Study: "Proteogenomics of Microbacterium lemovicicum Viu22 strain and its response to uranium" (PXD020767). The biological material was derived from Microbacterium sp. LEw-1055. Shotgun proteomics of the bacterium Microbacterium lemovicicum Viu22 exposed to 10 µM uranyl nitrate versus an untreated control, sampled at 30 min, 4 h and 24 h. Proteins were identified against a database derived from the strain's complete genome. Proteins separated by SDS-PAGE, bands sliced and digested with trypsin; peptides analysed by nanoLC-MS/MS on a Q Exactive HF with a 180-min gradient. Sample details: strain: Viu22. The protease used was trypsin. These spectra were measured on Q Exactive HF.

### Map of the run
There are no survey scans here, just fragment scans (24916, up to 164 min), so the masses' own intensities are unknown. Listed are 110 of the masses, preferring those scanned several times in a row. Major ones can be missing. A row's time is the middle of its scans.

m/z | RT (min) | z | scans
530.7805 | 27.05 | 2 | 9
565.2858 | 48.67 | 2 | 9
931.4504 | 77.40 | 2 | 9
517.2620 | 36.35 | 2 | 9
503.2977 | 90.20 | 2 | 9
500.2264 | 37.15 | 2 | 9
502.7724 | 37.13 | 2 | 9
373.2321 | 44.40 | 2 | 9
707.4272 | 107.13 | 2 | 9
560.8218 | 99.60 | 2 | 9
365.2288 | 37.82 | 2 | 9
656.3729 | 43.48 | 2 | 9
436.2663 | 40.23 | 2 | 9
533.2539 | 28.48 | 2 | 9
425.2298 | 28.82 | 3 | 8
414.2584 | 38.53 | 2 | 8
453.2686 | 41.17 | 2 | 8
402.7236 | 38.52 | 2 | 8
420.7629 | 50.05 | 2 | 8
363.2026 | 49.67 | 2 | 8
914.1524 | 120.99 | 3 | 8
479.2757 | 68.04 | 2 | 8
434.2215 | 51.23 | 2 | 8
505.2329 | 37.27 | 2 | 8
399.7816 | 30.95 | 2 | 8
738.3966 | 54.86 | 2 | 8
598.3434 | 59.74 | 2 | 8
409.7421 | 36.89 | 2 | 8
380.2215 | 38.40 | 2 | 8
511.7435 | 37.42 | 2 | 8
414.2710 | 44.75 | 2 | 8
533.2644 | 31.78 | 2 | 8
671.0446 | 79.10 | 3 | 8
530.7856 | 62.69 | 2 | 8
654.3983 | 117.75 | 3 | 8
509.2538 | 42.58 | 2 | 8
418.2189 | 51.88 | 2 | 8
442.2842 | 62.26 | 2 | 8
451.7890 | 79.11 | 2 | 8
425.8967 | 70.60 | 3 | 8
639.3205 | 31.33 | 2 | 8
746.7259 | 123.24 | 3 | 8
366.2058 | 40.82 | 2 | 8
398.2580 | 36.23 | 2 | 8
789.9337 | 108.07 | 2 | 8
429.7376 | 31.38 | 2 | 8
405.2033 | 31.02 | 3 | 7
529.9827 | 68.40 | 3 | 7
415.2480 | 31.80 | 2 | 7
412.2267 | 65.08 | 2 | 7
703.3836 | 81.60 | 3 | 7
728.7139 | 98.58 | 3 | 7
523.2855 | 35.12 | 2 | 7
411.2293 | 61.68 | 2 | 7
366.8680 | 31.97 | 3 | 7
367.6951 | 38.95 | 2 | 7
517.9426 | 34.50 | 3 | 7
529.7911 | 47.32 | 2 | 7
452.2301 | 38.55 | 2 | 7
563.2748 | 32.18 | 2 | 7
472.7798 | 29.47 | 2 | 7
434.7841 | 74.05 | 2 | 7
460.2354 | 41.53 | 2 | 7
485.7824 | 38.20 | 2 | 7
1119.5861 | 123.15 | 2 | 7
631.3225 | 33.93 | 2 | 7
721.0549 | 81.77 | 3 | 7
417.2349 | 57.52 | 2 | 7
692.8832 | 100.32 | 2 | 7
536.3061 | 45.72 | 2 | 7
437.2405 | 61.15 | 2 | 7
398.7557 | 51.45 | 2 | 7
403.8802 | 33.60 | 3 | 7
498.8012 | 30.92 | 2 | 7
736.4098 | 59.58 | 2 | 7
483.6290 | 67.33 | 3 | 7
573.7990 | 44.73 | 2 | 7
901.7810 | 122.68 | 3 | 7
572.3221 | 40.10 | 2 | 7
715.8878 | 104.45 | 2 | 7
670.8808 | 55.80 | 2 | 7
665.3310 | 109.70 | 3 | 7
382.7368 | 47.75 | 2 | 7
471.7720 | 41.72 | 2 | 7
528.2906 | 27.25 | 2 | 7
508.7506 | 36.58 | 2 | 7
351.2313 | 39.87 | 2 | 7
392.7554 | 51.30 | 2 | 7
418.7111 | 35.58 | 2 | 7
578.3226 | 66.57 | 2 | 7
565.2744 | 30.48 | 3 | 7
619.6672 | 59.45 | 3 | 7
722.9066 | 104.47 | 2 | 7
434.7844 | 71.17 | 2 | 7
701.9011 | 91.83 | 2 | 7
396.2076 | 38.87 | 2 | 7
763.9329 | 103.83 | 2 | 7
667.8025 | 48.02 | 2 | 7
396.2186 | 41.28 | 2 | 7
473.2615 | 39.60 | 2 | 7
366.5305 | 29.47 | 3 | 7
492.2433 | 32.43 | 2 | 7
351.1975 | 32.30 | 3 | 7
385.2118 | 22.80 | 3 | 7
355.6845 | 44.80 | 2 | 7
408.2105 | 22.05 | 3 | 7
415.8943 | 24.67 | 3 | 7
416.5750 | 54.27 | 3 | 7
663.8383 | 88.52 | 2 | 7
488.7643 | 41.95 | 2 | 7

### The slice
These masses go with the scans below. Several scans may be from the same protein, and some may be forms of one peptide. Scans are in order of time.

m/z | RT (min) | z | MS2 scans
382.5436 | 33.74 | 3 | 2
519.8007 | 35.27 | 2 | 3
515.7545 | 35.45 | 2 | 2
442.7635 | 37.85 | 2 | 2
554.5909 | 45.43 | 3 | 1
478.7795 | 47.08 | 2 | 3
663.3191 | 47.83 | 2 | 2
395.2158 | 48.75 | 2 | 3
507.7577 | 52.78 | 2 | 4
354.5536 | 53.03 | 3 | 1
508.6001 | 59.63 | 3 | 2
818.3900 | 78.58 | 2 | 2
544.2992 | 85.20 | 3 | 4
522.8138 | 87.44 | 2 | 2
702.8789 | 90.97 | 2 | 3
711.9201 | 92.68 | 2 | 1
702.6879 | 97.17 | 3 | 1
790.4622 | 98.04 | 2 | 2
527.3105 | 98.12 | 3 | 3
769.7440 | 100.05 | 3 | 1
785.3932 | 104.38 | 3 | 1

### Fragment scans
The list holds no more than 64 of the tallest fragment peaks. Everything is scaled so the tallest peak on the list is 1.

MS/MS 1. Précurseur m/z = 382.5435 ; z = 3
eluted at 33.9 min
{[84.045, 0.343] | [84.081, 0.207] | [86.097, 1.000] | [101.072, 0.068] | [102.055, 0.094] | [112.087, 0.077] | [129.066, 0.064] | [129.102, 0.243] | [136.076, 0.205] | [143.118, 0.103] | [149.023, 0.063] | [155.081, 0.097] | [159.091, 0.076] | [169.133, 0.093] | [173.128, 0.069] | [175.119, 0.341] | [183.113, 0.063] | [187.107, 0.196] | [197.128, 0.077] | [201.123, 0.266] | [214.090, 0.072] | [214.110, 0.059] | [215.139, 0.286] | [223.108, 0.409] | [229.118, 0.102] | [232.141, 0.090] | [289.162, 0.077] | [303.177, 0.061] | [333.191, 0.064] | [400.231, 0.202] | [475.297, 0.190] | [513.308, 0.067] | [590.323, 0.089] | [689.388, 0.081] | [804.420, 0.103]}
Labelled peaks: y4 475.297 | y5 +D 590.323 | y6 +V 689.388 | y7 +D 804.420 | b2 +VE 229.118 | y1-H2O 129.102 | a2 201.123 | E-H2O immonium 84.045 | K-NH3 immonium 84.081 | L/I immonium 86.097 | E immonium 102.055 | R-NH3 immonium 112.087
What it could be:
1. VEIDVDTARK: 99%

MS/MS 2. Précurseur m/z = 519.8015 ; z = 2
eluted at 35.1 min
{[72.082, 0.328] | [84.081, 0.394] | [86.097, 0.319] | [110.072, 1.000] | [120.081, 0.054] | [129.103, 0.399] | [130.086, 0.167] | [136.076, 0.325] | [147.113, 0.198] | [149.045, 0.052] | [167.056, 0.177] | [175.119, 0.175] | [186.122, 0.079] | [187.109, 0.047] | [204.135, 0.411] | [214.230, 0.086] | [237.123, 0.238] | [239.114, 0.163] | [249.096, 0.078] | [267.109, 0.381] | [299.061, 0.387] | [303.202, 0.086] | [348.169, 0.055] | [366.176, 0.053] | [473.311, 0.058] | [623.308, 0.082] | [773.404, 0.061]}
Labelled peaks: y1 +K 147.113 | y2 +G 204.135 | y3 +V 303.202 | y5 +GL 473.311 | b2 +HE 267.109 | b3 +V 366.176 | b6 +TVG 623.308 | y1-H2O 129.103 | y1-NH3 130.086 | y2-H2O 186.122 | y2-NH3 187.109 | b2-H2O 249.096 | b3-H2O 348.169 | a2 239.114 | V immonium 72.082 | K-NH3 immonium 84.081 | L/I immonium 86.097 | H immonium 110.072
What it could be:
1. HEVTVGLVGK: 99%

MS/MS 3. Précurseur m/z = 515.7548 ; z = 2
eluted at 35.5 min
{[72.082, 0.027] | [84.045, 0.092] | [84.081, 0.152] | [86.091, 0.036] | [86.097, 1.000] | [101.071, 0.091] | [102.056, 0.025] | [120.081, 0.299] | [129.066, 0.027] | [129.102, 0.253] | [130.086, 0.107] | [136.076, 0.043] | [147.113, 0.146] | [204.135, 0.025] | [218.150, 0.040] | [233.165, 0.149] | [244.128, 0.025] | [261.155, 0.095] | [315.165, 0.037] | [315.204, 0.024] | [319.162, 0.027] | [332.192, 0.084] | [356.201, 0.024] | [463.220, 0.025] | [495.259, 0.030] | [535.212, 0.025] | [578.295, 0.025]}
Labelled peaks: y1 +K 147.113 | y3 +AN 332.192 | y4 +Y 495.259 | b2 +IF 261.155 | y1-H2O 129.102 | y1-NH3 130.086 | y2-NH3 244.128 | y3-NH3 315.165 | y5-CH4SO 578.295 | a2 233.165 | Q-NH3 immonium 84.045 | K-NH3 immonium 84.081 | L/I immonium 86.097 | Q immonium 101.071 | F immonium 120.081 | Y immonium 136.076
What it could be:
1. IFQM(ox)YANK: 99%

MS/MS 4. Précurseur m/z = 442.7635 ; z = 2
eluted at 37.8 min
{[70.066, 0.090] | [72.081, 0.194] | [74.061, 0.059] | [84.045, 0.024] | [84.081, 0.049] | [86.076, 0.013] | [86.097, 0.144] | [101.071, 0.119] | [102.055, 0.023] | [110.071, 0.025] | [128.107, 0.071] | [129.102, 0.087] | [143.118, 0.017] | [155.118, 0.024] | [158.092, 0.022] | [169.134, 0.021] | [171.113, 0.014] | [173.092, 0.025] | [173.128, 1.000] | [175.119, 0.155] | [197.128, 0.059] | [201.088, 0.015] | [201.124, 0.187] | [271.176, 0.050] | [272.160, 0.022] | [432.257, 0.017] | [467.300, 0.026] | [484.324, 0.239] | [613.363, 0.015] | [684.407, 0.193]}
Labelled peaks: y1 +R 175.119 | y4 +PVI 484.324 | y5 +E 613.363 | y6 +A 684.407 | b2 +TV 201.124 | b3 +A 272.160 | y1-NH3 158.092 | y2-NH3 271.176 | y4-NH3 467.300 | a1 74.061 | a2 173.128 | int(VA-CO) 143.118 | int(PV-CO) 169.134 | int(VA) 171.113 | int(AE-CO) 173.092 | int(PV) 197.128 | int(AE) 201.088 | P immonium 70.066 | V immonium 72.081 | E-H2O immonium 84.045 | L/I immonium 86.097 | E immonium 102.055
What it could be:
1. TVAEPVIR: 99%

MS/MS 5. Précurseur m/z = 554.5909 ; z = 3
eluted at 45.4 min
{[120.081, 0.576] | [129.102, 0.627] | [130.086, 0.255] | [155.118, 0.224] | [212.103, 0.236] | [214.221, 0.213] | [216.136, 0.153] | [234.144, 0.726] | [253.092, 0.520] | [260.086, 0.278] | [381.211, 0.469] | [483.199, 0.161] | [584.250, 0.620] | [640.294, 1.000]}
Labelled peaks: y2 +SK 234.144 | y3 +F 381.211 | y6 +SGD 640.294 | b4 483.199 | b5 +T 584.250 | y1-H2O 129.102 | y1-NH3 130.086 | y2-H2O 216.136 | int(PN) 212.103 | int(HD) 253.092 | int(SGD) 260.086 | F immonium 120.081
What it could be:
1. VMHDTPNNLSGDFSK: 90%

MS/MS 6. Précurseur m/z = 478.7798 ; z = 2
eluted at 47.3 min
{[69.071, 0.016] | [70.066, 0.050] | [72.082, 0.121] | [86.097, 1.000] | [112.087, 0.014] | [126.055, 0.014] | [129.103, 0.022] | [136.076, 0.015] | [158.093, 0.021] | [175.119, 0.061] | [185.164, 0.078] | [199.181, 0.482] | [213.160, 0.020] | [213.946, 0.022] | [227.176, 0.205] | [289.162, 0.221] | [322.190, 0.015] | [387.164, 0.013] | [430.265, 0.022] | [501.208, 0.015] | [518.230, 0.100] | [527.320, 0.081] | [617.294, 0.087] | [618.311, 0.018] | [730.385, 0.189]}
Labelled peaks: y1 +R 175.119 | y3 +GG 289.162 | y5 +ND 518.230 | y6 +V 617.294 | y7 +I 730.385 | b2 +LI 227.176 | y1-NH3 158.093 | y4-NH3 387.164 | y5-NH3 501.208 | a2 199.181 | int(IV-CO) 185.164 | int(IV) 213.160 | V immonium 72.082 | L/I immonium 86.097 | R-NH3 immonium 112.087
What it could be:
1. LIIVNDGGR: 99%

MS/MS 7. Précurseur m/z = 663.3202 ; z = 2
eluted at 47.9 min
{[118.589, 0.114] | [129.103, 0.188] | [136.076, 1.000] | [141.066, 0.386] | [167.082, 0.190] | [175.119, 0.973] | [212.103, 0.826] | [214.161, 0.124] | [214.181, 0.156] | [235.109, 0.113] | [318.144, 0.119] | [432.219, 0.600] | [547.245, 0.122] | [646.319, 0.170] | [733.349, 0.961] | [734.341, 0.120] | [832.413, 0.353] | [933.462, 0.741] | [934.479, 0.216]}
Labelled peaks: y1 +R 175.119 | y4 +AAD 432.219 | y5 +D 547.245 | y6 +V 646.319 | y7 +S 733.349 | y8 +V 832.413 | y9 +T 933.462 | b2-H2O 141.066 | b3-H2O 212.103 | int(AY) 235.109 | Y immonium 136.076
What it could be:
1. GTAYTVSVDAADR: 99%

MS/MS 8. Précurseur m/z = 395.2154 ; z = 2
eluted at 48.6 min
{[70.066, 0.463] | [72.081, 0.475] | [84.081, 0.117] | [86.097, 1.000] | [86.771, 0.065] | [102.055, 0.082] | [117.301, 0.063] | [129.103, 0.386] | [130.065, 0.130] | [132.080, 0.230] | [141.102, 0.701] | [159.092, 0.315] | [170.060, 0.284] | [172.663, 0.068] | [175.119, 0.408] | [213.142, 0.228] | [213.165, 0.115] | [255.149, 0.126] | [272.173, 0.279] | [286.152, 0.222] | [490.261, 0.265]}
Labelled peaks: none made
What it could be: no confident match

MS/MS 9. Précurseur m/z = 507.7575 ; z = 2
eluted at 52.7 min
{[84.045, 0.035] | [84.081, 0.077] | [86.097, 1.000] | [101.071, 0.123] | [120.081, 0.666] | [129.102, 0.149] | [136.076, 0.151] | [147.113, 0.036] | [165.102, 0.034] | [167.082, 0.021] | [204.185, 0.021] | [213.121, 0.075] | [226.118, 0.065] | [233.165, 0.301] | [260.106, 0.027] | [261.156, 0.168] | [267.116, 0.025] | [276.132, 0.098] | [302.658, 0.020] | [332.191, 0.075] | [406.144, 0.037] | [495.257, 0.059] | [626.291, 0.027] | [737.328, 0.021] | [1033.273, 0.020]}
Against scan 3, this peptide measures about 15.99 Da lighter. Shared peaks include that scan's b2, y1, y3 and y4.
Labelled peaks: y1 +K 147.113 | y3 +AN 332.191 | y4 +Y 495.257 | y5 +M 626.291 | b2 +IF 261.156 | y1-H2O 129.102 | b6-NH3 737.328 | a2 233.165 | int(QM) 260.106 | int(FQ) 276.132 | Q-NH3 immonium 84.045 | K-NH3 immonium 84.081 | L/I immonium 86.097 | Q immonium 101.071 | F immonium 120.081 | Y immonium 136.076
What it could be:
1. IFQMYANK: 99%

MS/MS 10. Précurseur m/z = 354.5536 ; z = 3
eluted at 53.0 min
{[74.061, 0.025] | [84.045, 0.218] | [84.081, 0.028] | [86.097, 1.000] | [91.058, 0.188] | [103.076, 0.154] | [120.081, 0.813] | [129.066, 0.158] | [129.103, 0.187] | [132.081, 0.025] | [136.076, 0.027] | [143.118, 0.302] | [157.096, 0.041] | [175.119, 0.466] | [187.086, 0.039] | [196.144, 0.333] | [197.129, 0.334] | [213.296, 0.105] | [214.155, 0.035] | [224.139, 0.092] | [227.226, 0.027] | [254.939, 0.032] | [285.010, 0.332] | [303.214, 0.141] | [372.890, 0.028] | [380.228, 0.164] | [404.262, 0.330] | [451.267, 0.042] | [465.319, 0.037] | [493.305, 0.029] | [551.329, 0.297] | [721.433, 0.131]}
Labelled peaks: y1 +R 175.119 | y2 +K 303.214 | y3 +T 404.262 | y4 +F 551.329 | y6 +GL 721.433 | b2-H2O 224.139 | b4-H2O 380.228 | a2 214.155 | int(VG-CO) 129.103 | int(VG) 157.096 | T immonium 74.061 | Q-NH3 immonium 84.045 | K-NH3 immonium 84.081 | L/I immonium 86.097 | F immonium 120.081
What it could be:
1. QIVGLFTKR: 99%

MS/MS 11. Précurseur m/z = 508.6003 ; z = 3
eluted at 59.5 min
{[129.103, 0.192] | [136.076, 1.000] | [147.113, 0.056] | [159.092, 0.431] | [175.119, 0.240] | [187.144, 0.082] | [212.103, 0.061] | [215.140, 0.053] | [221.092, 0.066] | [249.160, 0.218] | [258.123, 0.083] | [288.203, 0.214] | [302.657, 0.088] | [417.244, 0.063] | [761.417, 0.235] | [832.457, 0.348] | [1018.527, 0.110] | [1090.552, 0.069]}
Labelled peaks: y1 +R 175.119 | y2 +L 288.203 | y3 +E 417.244 | y6 +TKD 761.417 | y7 +A 832.457 | y8 +W 1018.527 | y4-NH3(2+) 258.123 | a2 249.160 | int(YG) 221.092 | Y immonium 136.076 | W immonium 159.092
What it could be:
1. IYGTAWATKDELR: 99%

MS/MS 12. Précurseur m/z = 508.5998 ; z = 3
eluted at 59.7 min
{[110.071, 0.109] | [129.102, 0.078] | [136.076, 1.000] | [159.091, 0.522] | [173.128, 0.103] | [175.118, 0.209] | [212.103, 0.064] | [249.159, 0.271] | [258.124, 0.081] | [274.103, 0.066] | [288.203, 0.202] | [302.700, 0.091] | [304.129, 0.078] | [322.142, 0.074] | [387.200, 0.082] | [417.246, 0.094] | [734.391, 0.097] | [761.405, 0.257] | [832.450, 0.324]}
The same precursor as scan 11 and at about the same time. The peaks in common include that scan's y1, y2, y3, y6 and y7.
Labelled peaks: y1 +R 175.118 | y2 +L 288.203 | y3 +E 417.246 | y6 +TKD 761.405 | y7 +A 832.450 | y4-NH3(2+) 258.124 | a2 249.159 | int(YGT-H2O) 304.129 | int(YGT) 322.142 | Y immonium 136.076 | W immonium 159.091
What it could be:
1. IYGTAWATKDELR: 90%

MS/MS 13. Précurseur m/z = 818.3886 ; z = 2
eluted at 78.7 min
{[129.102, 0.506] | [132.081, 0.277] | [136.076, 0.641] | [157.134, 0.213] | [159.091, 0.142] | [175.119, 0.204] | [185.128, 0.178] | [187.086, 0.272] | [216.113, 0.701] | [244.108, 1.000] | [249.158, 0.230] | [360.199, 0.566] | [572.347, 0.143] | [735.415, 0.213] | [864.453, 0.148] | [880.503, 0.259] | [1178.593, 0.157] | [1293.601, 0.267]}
Labelled peaks: y1 +R 175.119 | y3 +AN 360.199 | y5 +LV 572.347 | y6 +Y 735.415 | y7 +E 864.453 | y10 +GQE 1178.593 | y11 +D 1293.601 | b2 +GW 244.108 | a2 216.113 | Y immonium 136.076 | W immonium 159.091
What it could be:
1. GWVDGQEEYLVANR: 99%

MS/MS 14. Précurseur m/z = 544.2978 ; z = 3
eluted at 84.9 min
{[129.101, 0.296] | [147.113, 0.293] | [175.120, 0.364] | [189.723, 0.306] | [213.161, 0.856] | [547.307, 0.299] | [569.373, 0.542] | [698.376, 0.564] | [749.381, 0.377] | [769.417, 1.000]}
Labelled peaks: y1 +K 147.113 | y5 547.307 | y7 +AM 749.381 | b2 +VL 213.161 | b6 698.376 | b7 +A 769.417 | y1-H2O 129.101
What it could be:
1. VLRAEEAIAMIASEK: 90%

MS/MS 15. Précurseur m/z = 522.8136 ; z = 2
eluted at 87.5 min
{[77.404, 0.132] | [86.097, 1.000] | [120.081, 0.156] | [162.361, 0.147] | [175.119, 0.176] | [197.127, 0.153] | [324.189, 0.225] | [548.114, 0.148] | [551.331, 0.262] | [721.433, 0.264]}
Compared with scan 10, the neutral mass is about 17.03 Da lighter. Shared peaks include scan 10's y1, y4 and y6.
Labelled peaks: y1 +R 175.119 | y4 +FTK 551.331 | y6 +GL 721.433 | b3 +(pyro)-QIV 324.189 | a2 197.127 | L/I immonium 86.097 | F immonium 120.081
What it could be:
1. (pyro)-QIVGLFTKR: 90%

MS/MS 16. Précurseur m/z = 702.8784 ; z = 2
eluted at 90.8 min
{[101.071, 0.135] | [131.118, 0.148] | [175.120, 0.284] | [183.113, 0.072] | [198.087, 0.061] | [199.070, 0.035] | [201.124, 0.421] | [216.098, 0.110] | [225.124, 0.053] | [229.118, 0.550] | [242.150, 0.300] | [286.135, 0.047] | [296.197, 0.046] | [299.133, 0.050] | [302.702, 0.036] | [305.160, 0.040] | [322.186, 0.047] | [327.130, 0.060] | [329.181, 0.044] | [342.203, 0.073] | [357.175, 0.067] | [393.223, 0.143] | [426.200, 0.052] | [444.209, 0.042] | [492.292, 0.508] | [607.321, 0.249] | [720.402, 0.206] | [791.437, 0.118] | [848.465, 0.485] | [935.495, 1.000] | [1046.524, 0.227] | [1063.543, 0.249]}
Labelled peaks: y1 +R 175.120 | y2 +F 322.186 | y3 +A 393.223 | y4 +V 492.292 | y5 +D 607.321 | y6 +I 720.402 | y7 +A 791.437 | y8 +G 848.465 | y9 +S 935.495 | y10 +Q 1063.543 | b2 +LD 229.118 | b3 +I 342.203 | y2-NH3 305.160 | y10-NH3 1046.524 | a2 201.124 | int(QS-H2O) 198.087 | int(QS) 216.098 | int(IQ) 242.150 | int(IQS) 329.181 | int(DIQ) 357.175 | int(DIQS) 444.209 | Q immonium 101.071
What it could be:
1. LDIQSGAIDVAFR: 99%

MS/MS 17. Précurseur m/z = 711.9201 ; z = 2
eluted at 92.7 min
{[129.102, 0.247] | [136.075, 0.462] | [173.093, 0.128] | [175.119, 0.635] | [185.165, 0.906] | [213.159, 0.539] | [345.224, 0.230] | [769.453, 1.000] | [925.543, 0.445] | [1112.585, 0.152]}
Labelled peaks: y1 +R 175.119 | y3 +AV 345.224 | y7 769.453 | y9 +GV 925.543 | b2 +LV 213.159 | a2 185.165
What it could be:
1. LVVDAGVPLVDAVR: 90%

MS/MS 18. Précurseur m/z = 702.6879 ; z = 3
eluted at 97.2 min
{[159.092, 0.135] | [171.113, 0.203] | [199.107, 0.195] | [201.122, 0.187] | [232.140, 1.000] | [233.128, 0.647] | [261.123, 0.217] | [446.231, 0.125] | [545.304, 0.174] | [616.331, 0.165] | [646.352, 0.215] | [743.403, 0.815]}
Labelled peaks: y2 +GR 232.140 | y4 +VD 446.231 | y5 +V 545.304 | y6 +T 646.352 | y7 +P 743.403 | b2 +VA 171.113 | int(PT) 199.107 | int(TV) 201.122 | int(PY-CO) 233.128 | int(PY) 261.123 | int(PYLEL) 616.331
What it could be:
1. VAPYLELDSDPYPTVVDGR: 90%

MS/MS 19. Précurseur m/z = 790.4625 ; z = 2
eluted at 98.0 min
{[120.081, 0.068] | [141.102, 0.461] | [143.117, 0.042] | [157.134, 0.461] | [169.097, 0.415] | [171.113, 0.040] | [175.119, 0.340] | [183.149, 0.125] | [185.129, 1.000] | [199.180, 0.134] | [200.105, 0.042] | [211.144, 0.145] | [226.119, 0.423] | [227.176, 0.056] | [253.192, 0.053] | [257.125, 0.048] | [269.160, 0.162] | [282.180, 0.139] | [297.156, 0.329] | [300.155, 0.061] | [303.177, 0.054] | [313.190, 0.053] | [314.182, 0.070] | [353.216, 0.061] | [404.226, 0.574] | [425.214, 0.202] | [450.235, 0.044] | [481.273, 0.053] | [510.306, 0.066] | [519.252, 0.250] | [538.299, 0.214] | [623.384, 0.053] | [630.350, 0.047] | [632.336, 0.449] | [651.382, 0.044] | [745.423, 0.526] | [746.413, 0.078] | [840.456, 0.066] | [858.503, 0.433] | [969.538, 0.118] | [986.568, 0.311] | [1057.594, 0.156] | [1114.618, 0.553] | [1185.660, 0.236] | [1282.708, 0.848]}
Labelled peaks: y1 +R 175.119 | y2 +Q 303.177 | y3 +T 404.226 | y4 +D 519.252 | y5 +I 632.336 | y6 +I 745.423 | y7 +L 858.503 | y8 +Q 986.568 | y9 +A 1057.594 | y10 +G 1114.618 | y11 +A 1185.660 | y12 +P 1282.708 | b2 +IA 185.129 | y8-NH3 969.538 | a2 157.134 | int(PA-CO) 141.102 | int(PA) 169.097 | int(LP-CO) 183.149 | int(LI-CO) 199.180 | int(AQ) 200.105 | int(LP) 211.144 | int(PAG) 226.119 | int(LI) 227.176 | int(GAQ) 257.125 | int(ALP) 282.180 | int(PAGA) 297.156 | int(ALPA) 353.216 | int(PAGAQ) 425.214 | int(PAGAQL) 538.299
What it could be:
1. IALPAGAQLIIDTQR: 99%

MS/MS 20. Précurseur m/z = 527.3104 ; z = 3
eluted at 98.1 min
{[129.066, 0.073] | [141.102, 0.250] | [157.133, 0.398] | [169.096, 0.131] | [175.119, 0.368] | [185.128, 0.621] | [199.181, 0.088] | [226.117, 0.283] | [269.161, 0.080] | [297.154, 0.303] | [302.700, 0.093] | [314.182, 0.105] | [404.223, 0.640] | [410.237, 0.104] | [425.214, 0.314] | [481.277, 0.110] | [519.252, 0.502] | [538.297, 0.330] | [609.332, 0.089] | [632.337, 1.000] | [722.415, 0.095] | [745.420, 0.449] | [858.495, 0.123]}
The same neutral mass as scan 19, in a different charge state and at about the same time. Shared peaks include that scan's b2, y1, y3, y4, y5, y6 and y7.
Labelled peaks: y1 +R 175.119 | y3 +TQ 404.223 | y4 +D 519.252 | y5 +I 632.337 | y6 +I 745.420 | y7 +L 858.495 | b2 +IA 185.128 | b8 722.415 | a2 157.133 | int(AG) 129.066 | int(PA-CO) 141.102 | int(PA) 169.096 | int(PAG) 226.117 | int(PAGA) 297.154 | int(PAGAQ) 425.214 | int(PAGAQL) 538.297
What it could be:
1. IALPAGAQLIIDTQR: 99%

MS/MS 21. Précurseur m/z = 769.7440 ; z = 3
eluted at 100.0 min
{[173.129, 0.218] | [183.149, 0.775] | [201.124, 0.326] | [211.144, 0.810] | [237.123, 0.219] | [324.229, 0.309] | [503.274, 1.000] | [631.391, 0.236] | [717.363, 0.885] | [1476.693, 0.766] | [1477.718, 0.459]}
Labelled peaks: y4 503.274 | y6 +VD 717.363 | y13 1476.693 | b2 +IS 201.124 | a2 173.129 | int(PL-CO) 183.149 | int(PL) 211.144 | int(PLL) 324.229 | int(PLLIGH) 631.391
What it could be:
1. ISPLLIGHPSPDTYVVDAWAR: 60%

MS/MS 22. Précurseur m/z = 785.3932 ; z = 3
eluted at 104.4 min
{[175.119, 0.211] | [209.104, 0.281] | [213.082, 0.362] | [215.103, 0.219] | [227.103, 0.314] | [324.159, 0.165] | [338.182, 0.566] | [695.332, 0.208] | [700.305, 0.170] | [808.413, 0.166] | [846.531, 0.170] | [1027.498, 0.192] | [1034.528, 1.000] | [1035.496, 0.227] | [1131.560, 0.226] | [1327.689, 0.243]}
Labelled peaks: y1 +R 175.119 | y2 +Y 338.182 | y5 +VEE 695.332 | y6 +I 808.413 | y8 +PE 1034.528 | y9 +P 1131.560 | y11 +PV 1327.689 | b2 +VD 215.103 | b10 1027.498 | int(AH) 209.104 | int(PE) 227.103
What it could be:
1. VDISDFAAHAPVPPEIVEEYR: 90%

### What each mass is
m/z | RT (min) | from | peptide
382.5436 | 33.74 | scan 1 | VEIDVDTARK
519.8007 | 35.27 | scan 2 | HEVTVGLVGK
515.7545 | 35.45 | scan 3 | IFQM(ox)YANK
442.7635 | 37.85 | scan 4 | TVAEPVIR
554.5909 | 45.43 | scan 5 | VMHDTPNNLSGDFSK
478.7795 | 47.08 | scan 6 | LIIVNDGGR
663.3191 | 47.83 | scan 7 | GTAYTVSVDAADR
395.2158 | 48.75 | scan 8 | unlabelled
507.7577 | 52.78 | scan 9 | IFQMYANK
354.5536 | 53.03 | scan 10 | QIVGLFTKR
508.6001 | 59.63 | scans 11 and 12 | IYGTAWATKDELR
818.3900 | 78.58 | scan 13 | GWVDGQEEYLVANR
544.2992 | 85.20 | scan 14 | VLRAEEAIAMIASEK
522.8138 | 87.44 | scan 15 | (pyro)-QIVGLFTKR
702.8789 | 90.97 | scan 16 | LDIQSGAIDVAFR
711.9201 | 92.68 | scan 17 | LVVDAGVPLVDAVR
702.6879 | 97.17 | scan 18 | VAPYLELDSDPYPTVVDGR
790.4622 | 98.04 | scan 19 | IALPAGAQLIIDTQR
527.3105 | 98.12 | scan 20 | IALPAGAQLIIDTQR
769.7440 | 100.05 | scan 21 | ISPLLIGHPSPDTYVVDAWAR (uncertain)
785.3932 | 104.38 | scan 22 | VDISDFAAHAPVPPEIVEEYR